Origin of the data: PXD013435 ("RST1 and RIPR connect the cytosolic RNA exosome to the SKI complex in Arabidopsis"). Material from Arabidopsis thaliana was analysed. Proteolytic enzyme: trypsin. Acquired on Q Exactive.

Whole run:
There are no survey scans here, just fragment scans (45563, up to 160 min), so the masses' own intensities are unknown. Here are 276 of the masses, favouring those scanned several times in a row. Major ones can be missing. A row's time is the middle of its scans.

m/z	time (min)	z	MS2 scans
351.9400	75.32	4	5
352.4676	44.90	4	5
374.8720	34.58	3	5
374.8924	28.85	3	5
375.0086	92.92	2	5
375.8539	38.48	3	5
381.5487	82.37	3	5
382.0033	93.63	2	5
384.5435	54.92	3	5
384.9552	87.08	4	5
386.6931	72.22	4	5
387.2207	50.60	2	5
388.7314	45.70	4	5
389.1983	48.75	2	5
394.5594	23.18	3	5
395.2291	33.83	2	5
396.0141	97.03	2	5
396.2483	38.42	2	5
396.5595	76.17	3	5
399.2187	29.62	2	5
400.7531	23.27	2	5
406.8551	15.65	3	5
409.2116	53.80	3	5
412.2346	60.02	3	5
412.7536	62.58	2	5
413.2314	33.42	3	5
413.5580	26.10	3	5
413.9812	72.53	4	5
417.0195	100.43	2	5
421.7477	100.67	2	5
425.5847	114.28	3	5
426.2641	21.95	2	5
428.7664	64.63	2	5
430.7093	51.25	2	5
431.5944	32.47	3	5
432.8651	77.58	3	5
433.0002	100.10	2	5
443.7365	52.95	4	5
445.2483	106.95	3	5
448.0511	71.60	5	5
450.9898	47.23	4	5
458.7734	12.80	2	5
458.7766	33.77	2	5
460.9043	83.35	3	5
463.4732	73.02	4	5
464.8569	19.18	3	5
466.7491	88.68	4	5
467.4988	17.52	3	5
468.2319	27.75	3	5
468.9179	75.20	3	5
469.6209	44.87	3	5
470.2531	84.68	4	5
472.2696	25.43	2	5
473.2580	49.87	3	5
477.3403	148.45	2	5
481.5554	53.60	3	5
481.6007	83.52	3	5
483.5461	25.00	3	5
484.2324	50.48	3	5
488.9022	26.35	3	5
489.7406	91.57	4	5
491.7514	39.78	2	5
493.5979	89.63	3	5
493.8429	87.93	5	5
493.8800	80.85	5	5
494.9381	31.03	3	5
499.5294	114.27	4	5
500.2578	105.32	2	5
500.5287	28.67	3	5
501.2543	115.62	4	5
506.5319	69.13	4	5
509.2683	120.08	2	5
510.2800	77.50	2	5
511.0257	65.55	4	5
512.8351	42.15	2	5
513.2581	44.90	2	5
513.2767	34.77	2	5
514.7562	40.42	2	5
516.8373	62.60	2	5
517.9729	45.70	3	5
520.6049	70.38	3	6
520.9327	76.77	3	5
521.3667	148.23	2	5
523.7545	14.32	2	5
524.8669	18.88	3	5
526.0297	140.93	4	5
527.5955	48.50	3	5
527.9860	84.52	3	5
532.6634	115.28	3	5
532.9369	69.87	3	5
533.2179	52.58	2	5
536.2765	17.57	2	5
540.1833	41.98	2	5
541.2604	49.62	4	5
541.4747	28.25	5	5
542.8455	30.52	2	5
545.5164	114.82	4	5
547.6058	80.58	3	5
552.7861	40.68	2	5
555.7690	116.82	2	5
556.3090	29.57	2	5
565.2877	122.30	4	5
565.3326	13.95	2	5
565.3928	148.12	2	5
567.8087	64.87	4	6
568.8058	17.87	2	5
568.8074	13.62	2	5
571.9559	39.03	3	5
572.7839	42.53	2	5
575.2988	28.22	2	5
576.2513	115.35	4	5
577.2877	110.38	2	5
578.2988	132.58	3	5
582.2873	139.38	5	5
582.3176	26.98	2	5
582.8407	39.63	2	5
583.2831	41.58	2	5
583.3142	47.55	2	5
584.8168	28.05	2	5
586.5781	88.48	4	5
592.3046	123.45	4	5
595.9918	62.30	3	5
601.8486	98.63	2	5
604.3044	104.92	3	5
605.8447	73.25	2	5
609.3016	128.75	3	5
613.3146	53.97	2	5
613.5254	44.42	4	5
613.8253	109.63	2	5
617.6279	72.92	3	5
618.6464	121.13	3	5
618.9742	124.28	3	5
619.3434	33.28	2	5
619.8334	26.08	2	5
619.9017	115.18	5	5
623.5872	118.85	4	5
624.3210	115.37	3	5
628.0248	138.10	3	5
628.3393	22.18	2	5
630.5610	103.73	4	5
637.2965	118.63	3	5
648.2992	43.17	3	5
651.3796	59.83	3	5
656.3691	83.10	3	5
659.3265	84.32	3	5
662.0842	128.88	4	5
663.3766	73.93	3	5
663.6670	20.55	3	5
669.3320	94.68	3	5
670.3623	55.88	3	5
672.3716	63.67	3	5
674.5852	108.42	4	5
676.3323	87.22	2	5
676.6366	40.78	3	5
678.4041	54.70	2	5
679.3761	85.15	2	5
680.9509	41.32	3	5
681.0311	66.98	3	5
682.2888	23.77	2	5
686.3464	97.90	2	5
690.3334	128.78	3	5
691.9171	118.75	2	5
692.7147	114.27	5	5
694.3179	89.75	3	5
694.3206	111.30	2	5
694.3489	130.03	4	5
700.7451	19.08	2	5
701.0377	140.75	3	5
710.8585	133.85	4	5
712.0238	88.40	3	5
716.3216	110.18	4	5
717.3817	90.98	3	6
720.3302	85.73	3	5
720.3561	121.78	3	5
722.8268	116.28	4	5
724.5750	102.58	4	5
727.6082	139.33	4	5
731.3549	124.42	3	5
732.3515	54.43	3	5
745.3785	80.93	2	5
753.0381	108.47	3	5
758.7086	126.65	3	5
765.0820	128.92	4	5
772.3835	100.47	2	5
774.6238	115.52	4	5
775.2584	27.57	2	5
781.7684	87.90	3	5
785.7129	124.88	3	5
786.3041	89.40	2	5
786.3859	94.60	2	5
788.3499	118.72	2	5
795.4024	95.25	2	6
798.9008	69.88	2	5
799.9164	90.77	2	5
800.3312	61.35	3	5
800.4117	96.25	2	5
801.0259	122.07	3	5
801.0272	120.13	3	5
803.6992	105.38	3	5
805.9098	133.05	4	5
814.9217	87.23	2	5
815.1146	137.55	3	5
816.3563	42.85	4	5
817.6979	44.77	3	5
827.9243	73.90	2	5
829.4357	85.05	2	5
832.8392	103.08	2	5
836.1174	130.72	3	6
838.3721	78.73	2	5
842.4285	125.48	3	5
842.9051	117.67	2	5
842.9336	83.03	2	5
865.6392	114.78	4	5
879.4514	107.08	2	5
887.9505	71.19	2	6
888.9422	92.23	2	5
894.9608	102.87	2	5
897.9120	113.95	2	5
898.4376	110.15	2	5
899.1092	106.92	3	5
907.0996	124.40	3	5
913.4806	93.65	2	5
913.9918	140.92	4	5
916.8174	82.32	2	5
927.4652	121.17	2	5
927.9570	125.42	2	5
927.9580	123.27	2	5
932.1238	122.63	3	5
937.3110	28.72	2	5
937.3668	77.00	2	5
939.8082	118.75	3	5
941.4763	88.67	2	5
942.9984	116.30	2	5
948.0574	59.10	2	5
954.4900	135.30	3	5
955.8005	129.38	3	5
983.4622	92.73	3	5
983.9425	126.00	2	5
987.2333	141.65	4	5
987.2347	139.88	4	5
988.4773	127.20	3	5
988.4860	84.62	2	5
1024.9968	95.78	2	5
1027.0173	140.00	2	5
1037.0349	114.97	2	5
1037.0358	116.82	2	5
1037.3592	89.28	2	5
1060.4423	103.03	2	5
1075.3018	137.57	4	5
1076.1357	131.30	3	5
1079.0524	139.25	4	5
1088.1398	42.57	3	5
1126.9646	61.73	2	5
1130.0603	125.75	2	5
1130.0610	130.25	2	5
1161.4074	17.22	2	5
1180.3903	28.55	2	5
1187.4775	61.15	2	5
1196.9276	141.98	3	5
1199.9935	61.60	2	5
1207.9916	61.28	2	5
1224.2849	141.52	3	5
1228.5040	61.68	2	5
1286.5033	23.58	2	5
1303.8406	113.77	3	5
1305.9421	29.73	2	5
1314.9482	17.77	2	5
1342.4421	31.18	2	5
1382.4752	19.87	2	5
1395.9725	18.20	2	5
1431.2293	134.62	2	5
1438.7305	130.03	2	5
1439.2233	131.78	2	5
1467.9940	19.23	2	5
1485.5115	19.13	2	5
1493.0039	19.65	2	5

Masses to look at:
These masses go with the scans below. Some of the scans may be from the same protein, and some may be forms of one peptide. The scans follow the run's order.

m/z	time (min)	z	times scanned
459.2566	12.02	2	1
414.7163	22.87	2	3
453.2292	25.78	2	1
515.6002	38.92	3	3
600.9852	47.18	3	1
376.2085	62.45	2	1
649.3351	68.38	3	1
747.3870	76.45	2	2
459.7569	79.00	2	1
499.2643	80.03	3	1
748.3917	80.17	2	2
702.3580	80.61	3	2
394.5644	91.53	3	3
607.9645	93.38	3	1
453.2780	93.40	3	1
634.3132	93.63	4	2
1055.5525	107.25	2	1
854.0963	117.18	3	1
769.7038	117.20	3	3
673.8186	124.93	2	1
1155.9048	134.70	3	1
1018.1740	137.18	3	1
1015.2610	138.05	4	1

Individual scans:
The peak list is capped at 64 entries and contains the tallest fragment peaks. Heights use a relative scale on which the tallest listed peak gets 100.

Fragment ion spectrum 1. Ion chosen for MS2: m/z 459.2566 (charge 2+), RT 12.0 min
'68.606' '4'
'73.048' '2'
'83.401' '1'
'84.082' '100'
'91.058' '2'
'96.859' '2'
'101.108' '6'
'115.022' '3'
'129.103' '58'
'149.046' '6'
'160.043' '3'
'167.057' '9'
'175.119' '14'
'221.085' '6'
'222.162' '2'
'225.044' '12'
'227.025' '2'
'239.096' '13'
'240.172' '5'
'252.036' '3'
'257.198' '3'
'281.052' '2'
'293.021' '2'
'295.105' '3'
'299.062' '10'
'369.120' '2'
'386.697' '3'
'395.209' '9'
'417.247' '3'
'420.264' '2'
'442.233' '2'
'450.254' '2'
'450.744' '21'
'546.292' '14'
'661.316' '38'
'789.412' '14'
Shortlist:
1. KKDEIER - 99%
Protein: Small ribosomal subunit protein uS7y (RPS5B, P51427) (or a close relative)
Peak annotations:
84.082,immonium K-NH3
101.108,a1
175.119,y1
240.172,b2-NH3
257.198,b2
386.697,y6-NH3++
395.209,y6++
417.247,y3
450.254,p-H2O++
450.744,p-NH3++
546.292,y4
661.316,y5
789.412,y6

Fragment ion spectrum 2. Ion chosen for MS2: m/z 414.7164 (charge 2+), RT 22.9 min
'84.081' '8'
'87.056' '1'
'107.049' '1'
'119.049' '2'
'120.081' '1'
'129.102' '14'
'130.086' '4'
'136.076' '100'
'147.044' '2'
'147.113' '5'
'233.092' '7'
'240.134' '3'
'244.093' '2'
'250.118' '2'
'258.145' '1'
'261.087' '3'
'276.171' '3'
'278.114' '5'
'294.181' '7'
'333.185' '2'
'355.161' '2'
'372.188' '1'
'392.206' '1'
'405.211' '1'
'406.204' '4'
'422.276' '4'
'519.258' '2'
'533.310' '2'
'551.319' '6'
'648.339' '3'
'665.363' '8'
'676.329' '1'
Shortlist:
1. YGGKEFK - 85%
Protein: Apyrase 2 (APY2, Q9SPM5)
Peak annotations:
84.081,immonium K-NH3
120.081,immonium F
129.102,y1-H2O
130.086,y1-NH3
136.076,immonium Y
147.113,y1
240.134,int KE-H2O
250.118,a3
258.145,int KE
276.171,y2-H2O
278.114,b3
294.181,y2
333.185,y6++
372.188,int GGKE
405.211,y3-H2O
406.204,b4
533.310,y4-H2O
551.319,y4
648.339,y6-NH3
665.363,y6

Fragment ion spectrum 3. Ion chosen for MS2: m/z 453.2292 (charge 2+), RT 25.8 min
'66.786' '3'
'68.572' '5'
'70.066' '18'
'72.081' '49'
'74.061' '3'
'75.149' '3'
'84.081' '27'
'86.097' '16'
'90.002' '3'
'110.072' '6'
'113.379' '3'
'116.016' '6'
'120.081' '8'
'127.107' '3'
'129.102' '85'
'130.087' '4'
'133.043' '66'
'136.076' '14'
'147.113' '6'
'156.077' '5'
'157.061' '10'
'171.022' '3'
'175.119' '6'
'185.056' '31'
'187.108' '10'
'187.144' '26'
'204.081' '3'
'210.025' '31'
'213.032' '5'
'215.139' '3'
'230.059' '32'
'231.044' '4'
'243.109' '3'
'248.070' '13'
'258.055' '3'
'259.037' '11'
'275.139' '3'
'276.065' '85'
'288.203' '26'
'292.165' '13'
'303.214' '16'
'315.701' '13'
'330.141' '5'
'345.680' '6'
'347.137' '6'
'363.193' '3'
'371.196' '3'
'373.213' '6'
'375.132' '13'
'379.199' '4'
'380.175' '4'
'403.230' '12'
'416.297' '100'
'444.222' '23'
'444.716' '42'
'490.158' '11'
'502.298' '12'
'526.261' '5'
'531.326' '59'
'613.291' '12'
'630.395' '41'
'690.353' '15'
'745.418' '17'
Shortlist:
1. C(cam)DVDIRK - 99%
Protein: Actin-7 (ACT7, P53492) (or a close relative)
Peak annotations:
72.081,immonium V
84.081,immonium K-NH3
86.097,immonium L/I
129.102,y1-H2O
130.087,y1-NH3
133.043,a1
147.113,y1
248.070,a2
258.055,b2-H2O
276.065,b2
303.214,y2
315.701,y5++
347.137,a3
373.213,y6++
375.132,b3
380.175,b6++
416.297,y3
444.222,p-H2O++
444.716,p-NH3++
490.158,b4
531.326,y4
630.395,y5
745.418,y6

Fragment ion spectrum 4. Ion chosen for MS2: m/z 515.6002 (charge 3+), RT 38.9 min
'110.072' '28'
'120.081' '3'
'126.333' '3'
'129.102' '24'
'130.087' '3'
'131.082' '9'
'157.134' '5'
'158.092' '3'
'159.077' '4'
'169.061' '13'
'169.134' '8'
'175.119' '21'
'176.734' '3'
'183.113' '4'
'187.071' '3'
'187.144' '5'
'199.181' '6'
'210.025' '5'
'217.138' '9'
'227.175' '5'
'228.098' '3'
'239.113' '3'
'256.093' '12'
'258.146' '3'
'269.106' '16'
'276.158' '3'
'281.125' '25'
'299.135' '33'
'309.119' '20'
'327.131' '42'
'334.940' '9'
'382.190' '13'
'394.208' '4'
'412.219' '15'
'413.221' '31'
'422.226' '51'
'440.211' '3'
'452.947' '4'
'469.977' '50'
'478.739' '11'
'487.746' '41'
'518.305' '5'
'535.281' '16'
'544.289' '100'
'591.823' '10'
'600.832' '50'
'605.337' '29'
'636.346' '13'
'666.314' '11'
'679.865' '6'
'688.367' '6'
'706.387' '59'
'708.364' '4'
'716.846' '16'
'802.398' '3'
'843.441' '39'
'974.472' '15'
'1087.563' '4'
Shortlist:
1. EGSAILMHTSSQKR - 99%
Protein: DEAD-box ATP-dependent RNA helicase 3, chloroplastic (RH3, Q8L7S8)
Peak annotations:
110.072,immonium H
158.092,y1-NH3
159.077,a2
169.061,b2-H2O
175.119,y1
187.071,b2
199.181,int IL-CO
227.175,int IL
239.113,int HT
256.093,b3-H2O
269.106,int MH
327.131,b4-H2O
382.190,int LMH
413.221,y7-H2O++
422.226,y7++
440.211,b5-H2O
478.739,y8-H2O++
487.746,y8++
518.305,y4
535.281,y9-H2O++
544.289,y9++
591.823,y10-H2O++
600.832,y10++
605.337,y5
636.346,y11++
679.865,y12++
688.367,y6-H2O
706.387,y6
708.364,y13++
843.441,y7
974.472,y8
1087.563,y9

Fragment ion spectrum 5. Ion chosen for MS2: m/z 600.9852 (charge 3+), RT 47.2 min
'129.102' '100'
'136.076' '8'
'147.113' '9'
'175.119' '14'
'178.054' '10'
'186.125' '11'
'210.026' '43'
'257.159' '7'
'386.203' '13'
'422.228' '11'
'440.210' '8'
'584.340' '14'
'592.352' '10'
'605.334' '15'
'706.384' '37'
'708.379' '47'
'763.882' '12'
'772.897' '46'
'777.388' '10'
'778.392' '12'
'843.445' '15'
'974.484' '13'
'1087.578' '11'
Against scan 4, the neutral mass is about 256.15 Da heavier. Shared peaks include scan 4's y1, y5, y6, y7, y7++, y8, y9 and y13++.
Shortlist:
1. AGKEGSAILMHTSSQKR - 99%
Protein: DEAD-box ATP-dependent RNA helicase 3, chloroplastic (RH3, Q8L7S8)
Peak annotations:
175.119,y1
186.125,int GK
257.159,b3
386.203,b4
422.228,y7++
605.334,y5
706.384,y6
708.379,y13++
772.897,y14++
843.445,y7
974.484,y8
1087.578,y9

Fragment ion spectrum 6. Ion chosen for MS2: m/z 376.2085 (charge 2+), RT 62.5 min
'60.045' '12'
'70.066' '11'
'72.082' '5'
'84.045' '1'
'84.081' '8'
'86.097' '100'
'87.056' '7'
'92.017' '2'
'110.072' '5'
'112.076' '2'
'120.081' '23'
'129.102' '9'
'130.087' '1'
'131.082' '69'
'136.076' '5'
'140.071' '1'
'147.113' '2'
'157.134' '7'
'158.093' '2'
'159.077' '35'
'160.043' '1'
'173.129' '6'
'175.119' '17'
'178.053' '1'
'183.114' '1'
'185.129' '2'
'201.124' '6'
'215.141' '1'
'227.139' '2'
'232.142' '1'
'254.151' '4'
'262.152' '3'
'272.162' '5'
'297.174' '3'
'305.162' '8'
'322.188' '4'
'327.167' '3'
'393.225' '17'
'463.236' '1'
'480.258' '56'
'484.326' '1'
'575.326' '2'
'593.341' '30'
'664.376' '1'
Shortlist:
1. SALSAFR - 99%
Protein: Transcriptional activator (DUF662) (F8J2_90, Q9LF99)
Peak annotations:
60.045,a1
86.097,immonium L/I
120.081,immonium F
131.082,a2
157.134,int AL-CO
158.093,y1-NH3
159.077,b2
173.129,int LS-CO
175.119,y1
183.114,int LS-H2O
185.129,int AL
201.124,int LS
254.151,b3-H2O
272.162,b3
297.174,y5++
305.162,y2-NH3
322.188,y2
393.225,y3
463.236,y4-NH3
480.258,y4
575.326,y5-H2O
593.341,y5
664.376,y6

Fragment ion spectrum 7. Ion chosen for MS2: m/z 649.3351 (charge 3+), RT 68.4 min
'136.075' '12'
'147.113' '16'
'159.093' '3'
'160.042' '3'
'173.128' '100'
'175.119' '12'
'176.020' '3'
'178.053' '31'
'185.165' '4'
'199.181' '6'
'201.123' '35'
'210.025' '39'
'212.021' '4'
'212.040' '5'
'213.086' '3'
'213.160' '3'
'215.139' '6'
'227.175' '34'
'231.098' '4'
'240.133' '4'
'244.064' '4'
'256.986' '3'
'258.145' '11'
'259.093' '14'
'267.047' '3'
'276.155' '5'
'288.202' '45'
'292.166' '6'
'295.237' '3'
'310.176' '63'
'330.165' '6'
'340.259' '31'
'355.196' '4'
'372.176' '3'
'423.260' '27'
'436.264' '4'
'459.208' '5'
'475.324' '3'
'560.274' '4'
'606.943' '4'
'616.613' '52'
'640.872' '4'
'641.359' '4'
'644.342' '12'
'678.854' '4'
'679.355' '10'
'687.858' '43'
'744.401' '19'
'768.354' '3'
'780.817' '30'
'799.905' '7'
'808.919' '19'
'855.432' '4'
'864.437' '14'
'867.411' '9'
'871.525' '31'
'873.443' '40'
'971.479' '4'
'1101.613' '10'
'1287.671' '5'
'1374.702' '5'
Shortlist:
1. SLEELSGETEPEKIKEK - 99%
Protein: Probable inorganic phosphate transporter 1-6 (PHT1-6, Q9ZWT3)
Peak annotations:
147.113,y1
173.128,a2
201.123,b2
213.086,int ET-H2O
231.098,int ET
258.145,y2-H2O
259.093,int EE
276.155,y2
330.165,b3
355.196,int PEK
372.176,int LEE
436.264,y7++
459.208,b4
644.342,y11++
678.854,y12-H2O++
687.858,y12++
744.401,y13++
808.919,y14++
864.437,y15-H2O++
871.525,y7
873.443,y15++
1101.613,y9
1287.671,y11
1374.702,y12

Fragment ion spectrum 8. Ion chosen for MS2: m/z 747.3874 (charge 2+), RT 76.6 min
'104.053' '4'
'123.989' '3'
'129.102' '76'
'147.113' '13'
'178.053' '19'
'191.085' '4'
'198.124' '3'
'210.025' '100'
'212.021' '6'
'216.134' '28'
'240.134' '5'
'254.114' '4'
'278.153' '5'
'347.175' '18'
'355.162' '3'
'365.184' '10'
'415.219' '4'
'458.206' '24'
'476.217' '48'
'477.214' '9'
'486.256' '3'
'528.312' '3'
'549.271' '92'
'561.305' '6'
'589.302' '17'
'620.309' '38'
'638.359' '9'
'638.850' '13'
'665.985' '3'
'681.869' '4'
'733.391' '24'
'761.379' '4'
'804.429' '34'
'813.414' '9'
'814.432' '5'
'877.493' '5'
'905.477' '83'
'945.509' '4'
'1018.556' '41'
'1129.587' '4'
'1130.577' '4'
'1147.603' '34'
Shortlist:
1. MSKEITALAPSSMK - 99%
Protein: Actin-7 (ACT7, P53492) (or a close relative)
Peak annotations:
104.053,immonium M
129.102,y1-H2O
147.113,y1
191.085,a2
198.124,int SK-H2O
216.134,int SK
278.153,y2
347.175,b3
365.184,y3
415.219,int EITA
458.206,b4-H2O
476.217,b4
549.271,y5
561.305,a5
589.302,b5
620.309,y6
638.359,y12++
681.869,y13++
733.391,y7
804.429,y8
905.477,y9
945.509,b9
1018.556,y10
1129.587,b11
1130.577,y11-NH3
1147.603,y11

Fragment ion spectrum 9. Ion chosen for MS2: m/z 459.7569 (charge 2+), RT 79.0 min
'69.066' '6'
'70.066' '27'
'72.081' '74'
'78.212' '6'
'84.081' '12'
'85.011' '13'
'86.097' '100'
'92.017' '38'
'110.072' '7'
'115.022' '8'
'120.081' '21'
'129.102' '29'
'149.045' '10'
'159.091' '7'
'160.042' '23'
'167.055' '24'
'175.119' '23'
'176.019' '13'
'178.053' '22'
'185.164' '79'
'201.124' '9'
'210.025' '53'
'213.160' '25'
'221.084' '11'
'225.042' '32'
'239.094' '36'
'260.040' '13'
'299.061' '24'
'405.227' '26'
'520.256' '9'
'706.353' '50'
Shortlist:
1. VLSVDMVR - 95%
Protein: NAD(H) kinase 1 (NADK1, Q56YN3)
Peak annotations:
72.081,immonium V
86.097,immonium L/I
175.119,y1
185.164,a2
201.124,int LS
213.160,b2
405.227,y3
520.256,y4
706.353,y6

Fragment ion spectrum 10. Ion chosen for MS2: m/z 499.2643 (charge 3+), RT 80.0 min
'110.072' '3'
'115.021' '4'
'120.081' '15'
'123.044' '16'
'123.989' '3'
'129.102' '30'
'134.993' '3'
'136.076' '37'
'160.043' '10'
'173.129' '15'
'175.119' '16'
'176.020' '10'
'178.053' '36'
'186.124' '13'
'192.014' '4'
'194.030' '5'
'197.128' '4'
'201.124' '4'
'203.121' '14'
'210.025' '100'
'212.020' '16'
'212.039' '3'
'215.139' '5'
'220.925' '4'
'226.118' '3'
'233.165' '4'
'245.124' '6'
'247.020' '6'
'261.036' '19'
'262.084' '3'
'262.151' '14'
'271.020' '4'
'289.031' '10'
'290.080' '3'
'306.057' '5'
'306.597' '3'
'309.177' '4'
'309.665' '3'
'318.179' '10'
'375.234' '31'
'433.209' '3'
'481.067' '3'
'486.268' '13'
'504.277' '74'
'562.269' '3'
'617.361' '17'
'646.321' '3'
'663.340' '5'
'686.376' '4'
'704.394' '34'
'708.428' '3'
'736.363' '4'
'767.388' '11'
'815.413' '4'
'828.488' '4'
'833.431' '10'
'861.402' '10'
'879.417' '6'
Shortlist:
1. GKLNSYESLELSR - 99%
Protein: Clathrin heavy chain 1 (CHC1, Q0WNJ6) (or a close relative)
Peak annotations:
136.076,immonium Y
173.129,int SL-CO
175.119,y1
186.124,b2
201.124,int SL
245.124,y2-NH3
262.151,y2
375.234,y3
486.268,y4-H2O
504.277,y4
617.361,y5
646.321,b6-NH3
663.340,b6
686.376,y6-H2O
704.394,y6
833.431,y7
861.402,b8-H2O
879.417,b8

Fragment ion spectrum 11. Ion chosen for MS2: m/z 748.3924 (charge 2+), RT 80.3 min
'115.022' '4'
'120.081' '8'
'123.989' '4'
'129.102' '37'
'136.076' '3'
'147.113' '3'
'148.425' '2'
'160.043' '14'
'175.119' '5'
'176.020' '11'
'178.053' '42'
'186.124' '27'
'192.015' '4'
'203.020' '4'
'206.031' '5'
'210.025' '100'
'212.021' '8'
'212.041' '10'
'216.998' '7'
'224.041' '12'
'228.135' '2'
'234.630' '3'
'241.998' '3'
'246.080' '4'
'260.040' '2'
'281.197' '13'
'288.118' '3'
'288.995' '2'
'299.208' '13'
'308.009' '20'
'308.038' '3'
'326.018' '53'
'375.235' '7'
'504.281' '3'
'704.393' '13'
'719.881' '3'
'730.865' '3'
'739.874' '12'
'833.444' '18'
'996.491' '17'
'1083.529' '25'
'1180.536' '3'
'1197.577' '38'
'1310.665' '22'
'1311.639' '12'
Same neutral mass as scan 10, at another charge and at about the same time. Shared peaks include that scan's b2, y1, y3, y4, y6 and y7.
Shortlist:
1. GKLNSYESLELSR - 99%
Protein: Clathrin heavy chain 1 (CHC1, Q0WNJ6) (or a close relative)
Peak annotations:
136.076,immonium Y
175.119,y1
186.124,b2
281.197,b3-H2O
299.208,b3
375.235,y3
504.281,y4
704.393,y6
719.881,y12++
739.874,p-NH3++
833.444,y7
996.491,y8
1083.529,y9
1180.536,y10-NH3
1197.577,y10
1310.665,y11

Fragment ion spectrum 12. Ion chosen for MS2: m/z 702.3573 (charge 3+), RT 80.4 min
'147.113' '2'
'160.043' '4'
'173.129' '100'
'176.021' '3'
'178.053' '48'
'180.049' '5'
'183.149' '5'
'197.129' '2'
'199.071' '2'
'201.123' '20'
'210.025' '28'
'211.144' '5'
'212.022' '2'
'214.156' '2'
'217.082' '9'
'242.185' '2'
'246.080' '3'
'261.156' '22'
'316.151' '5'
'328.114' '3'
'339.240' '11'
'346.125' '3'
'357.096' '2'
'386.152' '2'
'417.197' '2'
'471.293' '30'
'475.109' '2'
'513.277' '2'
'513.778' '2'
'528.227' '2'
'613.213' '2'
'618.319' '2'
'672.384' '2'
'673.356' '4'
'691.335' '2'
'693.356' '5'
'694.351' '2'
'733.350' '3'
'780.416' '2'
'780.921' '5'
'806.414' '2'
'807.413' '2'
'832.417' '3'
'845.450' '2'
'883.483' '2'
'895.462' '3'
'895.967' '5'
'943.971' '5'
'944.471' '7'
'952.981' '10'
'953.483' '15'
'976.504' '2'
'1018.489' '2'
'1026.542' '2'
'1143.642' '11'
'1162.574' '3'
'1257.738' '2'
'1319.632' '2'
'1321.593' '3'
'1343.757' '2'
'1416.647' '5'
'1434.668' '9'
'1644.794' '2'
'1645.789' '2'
Shortlist:
1. SIDTESESISQDKTIPIKN - 90%
Protein: Transcriptional activator (DUF662) (F8J2_90, Q9LF99)
Peak annotations:
173.129,a2
183.149,int IP-CO
199.071,int DT-H2O
201.123,b2
211.144,int IP
217.082,int DT
242.185,int IK
261.156,y2
316.151,b3
328.114,int DTE-H2O
339.240,int PIK
346.125,int DTE
417.197,b4
471.293,y4
528.227,b5-H2O
672.384,y12++
780.416,y14++
895.462,y16++
895.967,y16++ iso1
943.971,y17-H2O++
944.471,y17-NH3++
952.981,y17++
953.483,y17++ iso1
1143.642,y10
1343.757,y12

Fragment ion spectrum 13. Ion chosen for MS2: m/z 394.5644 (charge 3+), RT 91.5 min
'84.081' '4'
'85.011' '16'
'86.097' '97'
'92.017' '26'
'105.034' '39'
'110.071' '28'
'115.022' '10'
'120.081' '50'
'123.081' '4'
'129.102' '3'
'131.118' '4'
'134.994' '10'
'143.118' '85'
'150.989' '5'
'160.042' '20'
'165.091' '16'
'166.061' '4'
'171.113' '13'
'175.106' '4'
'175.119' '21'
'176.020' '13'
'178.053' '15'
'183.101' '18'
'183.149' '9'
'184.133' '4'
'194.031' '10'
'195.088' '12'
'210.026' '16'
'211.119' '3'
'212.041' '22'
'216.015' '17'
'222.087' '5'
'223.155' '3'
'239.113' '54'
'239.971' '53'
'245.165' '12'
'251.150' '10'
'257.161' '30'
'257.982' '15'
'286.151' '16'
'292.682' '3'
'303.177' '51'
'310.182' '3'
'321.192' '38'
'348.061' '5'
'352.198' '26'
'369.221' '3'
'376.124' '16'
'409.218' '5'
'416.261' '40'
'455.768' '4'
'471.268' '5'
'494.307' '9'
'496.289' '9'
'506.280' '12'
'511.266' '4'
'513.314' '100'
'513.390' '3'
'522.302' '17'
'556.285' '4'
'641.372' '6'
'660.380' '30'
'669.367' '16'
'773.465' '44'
Shortlist:
1. GITHLFPIQR - 99%
Protein: DEAD-box ATP-dependent RNA helicase 3, chloroplastic (RH3, Q8L7S8)
Peak annotations:
86.097,immonium L/I
110.071,immonium H
120.081,immonium F
143.118,a2
171.113,b2
175.119,y1
211.119,int TH-CO
223.155,int HL-CO
239.113,int TH
251.150,int HL
257.161,y4++
286.151,y2-NH3
303.177,y2
352.198,int ITH
409.218,b4
416.261,y3
455.768,y7++
494.307,a5
496.289,y4-NH3
513.314,y4
522.302,b5
641.372,a6
660.380,y5
669.367,b6
773.465,y6

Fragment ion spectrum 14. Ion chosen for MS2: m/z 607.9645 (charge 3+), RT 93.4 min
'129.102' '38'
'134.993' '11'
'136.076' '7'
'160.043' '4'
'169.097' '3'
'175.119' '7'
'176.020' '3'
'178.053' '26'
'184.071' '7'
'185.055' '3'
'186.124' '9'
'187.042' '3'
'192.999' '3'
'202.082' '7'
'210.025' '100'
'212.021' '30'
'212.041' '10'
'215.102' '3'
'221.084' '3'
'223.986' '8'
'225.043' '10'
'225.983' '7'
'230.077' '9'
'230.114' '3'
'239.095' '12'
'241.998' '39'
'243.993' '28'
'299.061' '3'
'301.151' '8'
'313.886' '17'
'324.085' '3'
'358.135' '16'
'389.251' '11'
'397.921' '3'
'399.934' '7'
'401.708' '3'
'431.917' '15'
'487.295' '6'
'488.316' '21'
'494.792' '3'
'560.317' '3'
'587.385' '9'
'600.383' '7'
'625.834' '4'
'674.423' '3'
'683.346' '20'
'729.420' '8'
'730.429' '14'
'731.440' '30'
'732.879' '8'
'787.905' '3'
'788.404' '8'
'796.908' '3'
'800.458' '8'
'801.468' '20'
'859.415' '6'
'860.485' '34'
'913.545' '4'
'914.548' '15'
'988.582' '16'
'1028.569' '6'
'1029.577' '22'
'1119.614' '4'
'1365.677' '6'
Shortlist:
1. NDQVDMMKEGSVVTLR - 99%
Protein: Nucleic acid-binding, OB-fold-like protein (At1g10590, Q9XIJ0)
Peak annotations:
175.119,y1
186.124,y3-H2O++
202.082,a2
230.077,b2
358.135,b3
389.251,y3
488.316,y4
494.792,y9++
560.317,y10++
587.385,y5
625.834,y11++
674.423,y6
683.346,y12++
731.440,y7
732.879,y13++
787.905,y14-H2O++
788.404,y14-NH3++
796.908,y14++
860.485,y8
988.582,y9
1119.614,y10
1365.677,y12
Looks chimeric with: GKDLAELIAAGR, 2+, precursor 607.35. Ions: b3 301.151, y5 487.295, y6 600.383, y7 729.420, y8 800.458, y9 913.545, y10 1028.569

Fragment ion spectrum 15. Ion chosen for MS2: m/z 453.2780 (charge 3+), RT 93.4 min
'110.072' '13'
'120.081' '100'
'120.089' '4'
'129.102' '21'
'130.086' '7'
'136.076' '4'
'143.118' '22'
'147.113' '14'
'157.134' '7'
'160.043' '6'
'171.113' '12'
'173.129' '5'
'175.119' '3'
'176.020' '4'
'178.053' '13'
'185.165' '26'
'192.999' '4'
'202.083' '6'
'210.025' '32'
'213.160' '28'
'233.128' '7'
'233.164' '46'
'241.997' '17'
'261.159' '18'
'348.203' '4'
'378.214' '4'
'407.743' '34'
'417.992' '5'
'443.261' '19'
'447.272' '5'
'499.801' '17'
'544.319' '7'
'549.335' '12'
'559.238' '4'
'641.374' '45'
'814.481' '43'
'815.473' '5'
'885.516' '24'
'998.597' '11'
Shortlist:
1. FLVLAPTRELAK - 90%
Protein: DEAD-box ATP-dependent RNA helicase 3, chloroplastic (RH3, Q8L7S8)
Peak annotations:
120.081,immonium F
129.102,y1-H2O
130.086,y1-NH3
147.113,y1
185.165,int LV-CO
213.160,int LV
233.164,a2
261.159,b2
407.743,y7++
443.261,y8++
447.272,p-H2O+++
499.801,y9++
549.335,y10++
814.481,y7
885.516,y8
998.597,y9

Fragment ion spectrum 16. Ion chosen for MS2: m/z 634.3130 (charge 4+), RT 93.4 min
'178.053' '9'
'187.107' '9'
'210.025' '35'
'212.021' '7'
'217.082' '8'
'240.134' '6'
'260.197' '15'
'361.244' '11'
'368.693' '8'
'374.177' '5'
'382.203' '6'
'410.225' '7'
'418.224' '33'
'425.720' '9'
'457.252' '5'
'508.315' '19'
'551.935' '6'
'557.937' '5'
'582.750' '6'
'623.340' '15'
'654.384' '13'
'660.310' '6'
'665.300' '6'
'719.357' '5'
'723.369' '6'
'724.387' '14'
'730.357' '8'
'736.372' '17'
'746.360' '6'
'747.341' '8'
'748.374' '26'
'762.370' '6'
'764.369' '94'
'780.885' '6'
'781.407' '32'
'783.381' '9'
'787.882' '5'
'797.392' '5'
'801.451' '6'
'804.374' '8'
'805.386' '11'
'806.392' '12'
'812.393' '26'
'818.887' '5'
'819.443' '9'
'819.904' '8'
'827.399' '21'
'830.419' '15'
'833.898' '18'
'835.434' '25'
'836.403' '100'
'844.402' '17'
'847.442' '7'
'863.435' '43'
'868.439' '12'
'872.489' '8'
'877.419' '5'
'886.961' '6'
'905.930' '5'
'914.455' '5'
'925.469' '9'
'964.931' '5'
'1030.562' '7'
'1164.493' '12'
Shortlist: not identified

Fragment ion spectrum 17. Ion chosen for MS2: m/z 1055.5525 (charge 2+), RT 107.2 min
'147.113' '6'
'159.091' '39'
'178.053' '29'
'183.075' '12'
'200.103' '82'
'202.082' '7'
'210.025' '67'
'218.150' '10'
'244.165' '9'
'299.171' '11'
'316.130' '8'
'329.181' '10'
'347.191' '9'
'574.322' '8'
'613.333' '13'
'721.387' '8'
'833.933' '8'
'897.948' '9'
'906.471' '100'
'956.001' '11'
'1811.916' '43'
Shortlist:
1. AQVPGTTQDHLQIFNIEAK - 90%
Protein: Clathrin heavy chain 1 (CHC1, Q0WNJ6) (or a close relative)
Peak annotations:
147.113,y1
183.075,b2-NH3
200.103,b2
218.150,y2
299.171,b3
329.181,y3-H2O
347.191,y3
574.322,y5
721.387,y6
897.948,y16-NH3++
906.471,y16++
956.001,y17++
1811.916,y16

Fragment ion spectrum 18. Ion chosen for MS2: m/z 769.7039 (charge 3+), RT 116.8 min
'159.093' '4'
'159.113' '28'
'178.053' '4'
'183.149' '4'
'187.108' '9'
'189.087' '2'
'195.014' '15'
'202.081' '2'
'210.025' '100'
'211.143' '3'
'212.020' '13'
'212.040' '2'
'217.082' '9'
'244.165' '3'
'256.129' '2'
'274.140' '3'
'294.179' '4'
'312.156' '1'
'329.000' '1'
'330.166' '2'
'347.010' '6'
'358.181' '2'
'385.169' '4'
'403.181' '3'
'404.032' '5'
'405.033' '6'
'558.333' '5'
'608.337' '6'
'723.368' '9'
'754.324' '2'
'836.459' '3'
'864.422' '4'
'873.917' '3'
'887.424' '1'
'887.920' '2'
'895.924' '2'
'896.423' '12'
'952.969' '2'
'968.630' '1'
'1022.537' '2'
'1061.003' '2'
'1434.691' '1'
Shortlist: unidentified

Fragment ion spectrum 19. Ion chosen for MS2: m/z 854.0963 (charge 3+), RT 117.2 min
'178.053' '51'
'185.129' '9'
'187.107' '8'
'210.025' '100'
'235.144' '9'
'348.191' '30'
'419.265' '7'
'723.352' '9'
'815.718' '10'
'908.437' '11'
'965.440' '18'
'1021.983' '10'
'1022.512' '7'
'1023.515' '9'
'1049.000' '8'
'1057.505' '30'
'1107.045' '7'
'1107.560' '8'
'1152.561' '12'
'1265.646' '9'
Shortlist:
1. LAYVALDYEQELETAKSSSSVEK - 90%
Protein: Actin-7 (ACT7, P53492)
Peak annotations:
185.129,b2
187.107,int SV
348.191,b3
723.352,y7
965.440,y17++
1021.983,y18++
1023.515,y10
1049.000,y19-NH3++
1057.505,y19++
1107.045,y20++
1152.561,y11
1265.646,y12

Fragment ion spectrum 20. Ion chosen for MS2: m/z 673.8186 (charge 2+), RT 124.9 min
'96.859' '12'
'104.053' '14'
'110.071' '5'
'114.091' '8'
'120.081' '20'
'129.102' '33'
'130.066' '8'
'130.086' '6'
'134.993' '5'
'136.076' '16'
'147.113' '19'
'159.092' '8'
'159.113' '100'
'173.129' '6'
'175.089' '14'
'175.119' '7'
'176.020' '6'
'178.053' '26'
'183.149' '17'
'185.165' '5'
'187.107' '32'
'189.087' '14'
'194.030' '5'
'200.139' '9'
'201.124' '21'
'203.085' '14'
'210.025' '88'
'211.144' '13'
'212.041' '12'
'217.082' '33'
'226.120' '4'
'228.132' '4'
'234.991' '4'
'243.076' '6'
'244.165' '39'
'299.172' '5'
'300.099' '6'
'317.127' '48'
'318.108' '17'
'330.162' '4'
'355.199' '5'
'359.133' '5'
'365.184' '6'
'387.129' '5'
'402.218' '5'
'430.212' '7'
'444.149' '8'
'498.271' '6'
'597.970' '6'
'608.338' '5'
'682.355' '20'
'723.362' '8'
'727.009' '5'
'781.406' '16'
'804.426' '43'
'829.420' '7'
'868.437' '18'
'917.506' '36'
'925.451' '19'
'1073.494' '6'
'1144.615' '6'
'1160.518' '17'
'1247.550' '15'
Shortlist:
1. VSSDEFGLFSMK - 99%
Protein: Probable inorganic phosphate transporter 1-6 (PHT1-6, Q9ZWT3)
Peak annotations:
104.053,immonium M
120.081,immonium F
129.102,y1-H2O
130.086,y1-NH3
147.113,y1
159.113,a2
187.107,b2
365.184,y3
682.355,y6
829.420,y7
1073.494,y9
1160.518,y10
1247.550,y11
Looks chimeric with: MANLIGFNLEPK, 2+, precursor 673.86. Ions: b2 203.085, y2 244.165, b3 317.127, b4 430.212, y7 804.426, y8 917.506

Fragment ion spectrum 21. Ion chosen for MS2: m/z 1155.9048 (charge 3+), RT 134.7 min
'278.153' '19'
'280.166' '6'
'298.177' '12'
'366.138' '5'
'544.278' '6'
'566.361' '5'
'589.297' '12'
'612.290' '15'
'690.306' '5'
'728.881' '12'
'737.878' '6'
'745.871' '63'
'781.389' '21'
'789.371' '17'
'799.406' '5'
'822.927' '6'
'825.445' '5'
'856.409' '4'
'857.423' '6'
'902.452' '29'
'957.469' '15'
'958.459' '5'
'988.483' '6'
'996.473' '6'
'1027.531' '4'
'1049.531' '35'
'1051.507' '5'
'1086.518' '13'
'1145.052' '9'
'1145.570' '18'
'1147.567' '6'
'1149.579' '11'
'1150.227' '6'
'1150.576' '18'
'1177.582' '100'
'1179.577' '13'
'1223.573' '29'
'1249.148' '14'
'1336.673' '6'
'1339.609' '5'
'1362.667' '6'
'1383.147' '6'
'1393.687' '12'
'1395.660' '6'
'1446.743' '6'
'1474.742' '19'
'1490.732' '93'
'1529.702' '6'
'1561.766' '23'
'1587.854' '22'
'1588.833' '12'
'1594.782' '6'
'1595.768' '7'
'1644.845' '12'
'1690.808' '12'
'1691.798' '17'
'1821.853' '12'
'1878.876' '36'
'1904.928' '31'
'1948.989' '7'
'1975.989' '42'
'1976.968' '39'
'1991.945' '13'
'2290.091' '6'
Shortlist:
1. FRC(cam)PEVLFQPSLIGMEAPGIHETTYNSIMK - 99%
Protein: Actin-7 (ACT7, P53492)
Peak annotations:
278.153,y2
280.166,int PSL-H2O
298.177,int PSL
589.297,b9++
612.290,y10++
690.306,b5
728.881,b12-H2O++
737.878,b12++
745.871,y13++
781.389,y14++
789.371,b6
822.927,b14++
856.409,y7
902.452,b7
957.469,y8
988.483,b17++
996.473,y18++
1049.531,b8
1086.518,y9
1145.052,y21++
1150.227,p-NH3+++
1177.582,b9
1223.573,y10
1336.673,y11
1393.687,y12
1474.742,b12
1490.732,y13
1529.702,b27-NH3++
1561.766,y14
1587.854,b13
1594.782,b28++
1644.845,b14
1690.808,y15
1691.798,y15 iso1
1821.853,y16
1878.876,y17
1904.928,b16
1975.989,b17
1991.945,y18

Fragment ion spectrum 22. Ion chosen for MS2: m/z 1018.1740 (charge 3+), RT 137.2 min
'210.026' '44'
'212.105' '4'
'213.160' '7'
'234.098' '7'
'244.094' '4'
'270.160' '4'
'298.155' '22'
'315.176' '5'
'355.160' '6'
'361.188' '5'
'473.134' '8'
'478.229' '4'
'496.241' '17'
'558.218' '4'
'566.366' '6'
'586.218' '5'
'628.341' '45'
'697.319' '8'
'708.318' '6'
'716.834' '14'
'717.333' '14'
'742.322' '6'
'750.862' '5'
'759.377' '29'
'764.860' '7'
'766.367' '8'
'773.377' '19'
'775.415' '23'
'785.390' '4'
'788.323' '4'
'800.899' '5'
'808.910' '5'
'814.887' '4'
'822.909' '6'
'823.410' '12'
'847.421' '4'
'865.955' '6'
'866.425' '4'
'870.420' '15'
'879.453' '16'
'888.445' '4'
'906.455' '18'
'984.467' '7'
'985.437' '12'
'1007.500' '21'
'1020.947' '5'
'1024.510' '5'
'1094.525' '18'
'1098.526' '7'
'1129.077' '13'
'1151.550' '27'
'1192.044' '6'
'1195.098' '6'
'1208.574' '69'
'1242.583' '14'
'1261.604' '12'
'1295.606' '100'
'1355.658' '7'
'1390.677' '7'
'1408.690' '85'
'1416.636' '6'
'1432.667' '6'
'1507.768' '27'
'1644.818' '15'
Shortlist:
1. C(pyrocam)DVDIRKDLYGNIVLSGGSTMFPGIADR - 70%
Protein: Actin-7 (ACT7, P53492), if the peptide is right
Peak annotations:
213.160,int IV
361.188,y3
473.134,b4
586.218,b5
628.341,y6
708.318,b12-NH3++
716.834,b12++
717.333,b12++ iso1
742.322,b6
764.860,b13-NH3++
773.377,b13++
775.415,y7
822.909,b14++
823.410,b14++ iso1
870.420,b7
879.453,b15++
888.445,y8-H2O
906.455,y8
985.437,b8
1007.500,y9
1094.525,y10
1098.526,b9
1151.550,y11
1208.574,y12
1261.604,b10
1295.606,y13
1390.677,y14-H2O
1408.690,y14
1432.667,b12
1507.768,y15
1644.818,b14

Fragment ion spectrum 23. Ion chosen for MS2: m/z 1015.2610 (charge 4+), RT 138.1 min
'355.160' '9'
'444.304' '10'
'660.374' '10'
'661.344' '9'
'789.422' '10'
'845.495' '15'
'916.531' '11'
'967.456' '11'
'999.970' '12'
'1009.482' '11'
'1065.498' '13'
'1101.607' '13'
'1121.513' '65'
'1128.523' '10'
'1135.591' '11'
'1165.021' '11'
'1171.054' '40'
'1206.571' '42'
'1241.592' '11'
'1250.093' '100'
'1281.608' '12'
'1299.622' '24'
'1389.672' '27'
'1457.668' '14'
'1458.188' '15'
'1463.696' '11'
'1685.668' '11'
Shortlist:
1. LIKPYMVAVQSNNVSAVNEALNEIYAEEEDYDRLR at M+2 - 65%
2. LIKPYMVAVQSNN(deam)VSAVNEALNEIYAEEEDYDRLR at M+1 - 10%
3. LIKPYMVAVQSN(deam)NVSAVNEALNEIYAEEEDYDRLR at M+1 - 10%
The 1 Da shift has two readings: isotope or deamidation.
Protein: Clathrin heavy chain 1 (CHC1, Q0WNJ6)
Peak annotations under the best match:
444.304,y3
845.495,b7
916.531,b8
999.970,y16++
1121.513,y18++
1171.054,y19++
1206.571,y20++
1250.093,y21++
1299.622,y22++

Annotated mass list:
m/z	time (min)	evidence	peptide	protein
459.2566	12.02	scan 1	KKDEIER	RPS5B (or a close relative)
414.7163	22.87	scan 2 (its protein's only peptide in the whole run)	YGGKEFK	APY2 (rests on one peptide)
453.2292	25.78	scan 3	C(cam)DVDIRK	ACT7 (or a close relative)
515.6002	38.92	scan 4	EGSAILMHTSSQKR	RH3
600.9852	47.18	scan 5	AGKEGSAILMHTSSQKR	RH3
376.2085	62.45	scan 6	SALSAFR	Transcriptional activator (DUF662) (Q9LF99)
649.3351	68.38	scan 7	SLEELSGETEPEKIKEK	PHT1-6
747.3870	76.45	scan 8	MSKEITALAPSSMK	ACT7 (or a close relative)
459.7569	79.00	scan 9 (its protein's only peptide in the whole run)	VLSVDMVR	NADK1 (rests on one peptide)
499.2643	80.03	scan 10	GKLNSYESLELSR	CHC1 (or a close relative)
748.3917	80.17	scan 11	GKLNSYESLELSR	CHC1 (or a close relative)
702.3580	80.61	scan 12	SIDTESESISQDKTIPIKN	Transcriptional activator (DUF662) (Q9LF99)
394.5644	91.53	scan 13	GITHLFPIQR	RH3
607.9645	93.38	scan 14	NDQVDMMKEGSVVTLR	Nucleic acid-binding, OB-fold-like protein (Q9XIJ0)
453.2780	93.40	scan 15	FLVLAPTRELAK	RH3
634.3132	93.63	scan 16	unassigned	-
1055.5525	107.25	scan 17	AQVPGTTQDHLQIFNIEAK	CHC1 (or a close relative)
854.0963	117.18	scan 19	LAYVALDYEQELETAKSSSSVEK	ACT7
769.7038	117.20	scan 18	unassigned	-
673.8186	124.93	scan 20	VSSDEFGLFSMK	PHT1-6
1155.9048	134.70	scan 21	FRC(cam)PEVLFQPSLIGMEAPGIHETTYNSIMK	ACT7
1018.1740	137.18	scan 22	C(pyrocam)DVDIRKDLYGNIVLSGGSTMFPGIADR (uncertain)	ACT7, if the peptide is right
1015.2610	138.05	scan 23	LIKPYMVAVQSNNVSAVNEALNEIYAEEEDYDRLR at M+2 (uncertain)	CHC1

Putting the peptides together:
- Scans 3, 8, 19 and 21: 4 peptides of Actin-7 (ACT7, P53492). These scans cover residues 218-240, 257-293 and 315-328 of its 377 residues. 2 of the peptides could also come from a close relative. Scan 22 may belong here too.
- Scans 4, 5, 13 and 15: 4 peptides of DEAD-box ATP-dependent RNA helicase 3, chloroplastic (RH3, Q8L7S8). These scans cover residues 121-130, 183-194 and 444-460 of its 748 residues.
- Scans 6 and 12: 2 peptides of Transcriptional activator (DUF662) (F8J2_90, Q9LF99). These scans cover residues 34-40 and 159-177 of its 177 residues.
- Scans 7 and 20: 2 peptides of Probable inorganic phosphate transporter 1-6 (PHT1-6, Q9ZWT3). These scans cover residues 278-289 and 497-513 of its 516 residues.
- Scans 10, 11, 17 and 23: 3 peptides of Clathrin heavy chain 1 (CHC1, Q0WNJ6). These scans cover residues 84-102, 438-450 and 1461-1495 of its 1705 residues. 2 of the peptides could also come from a close relative.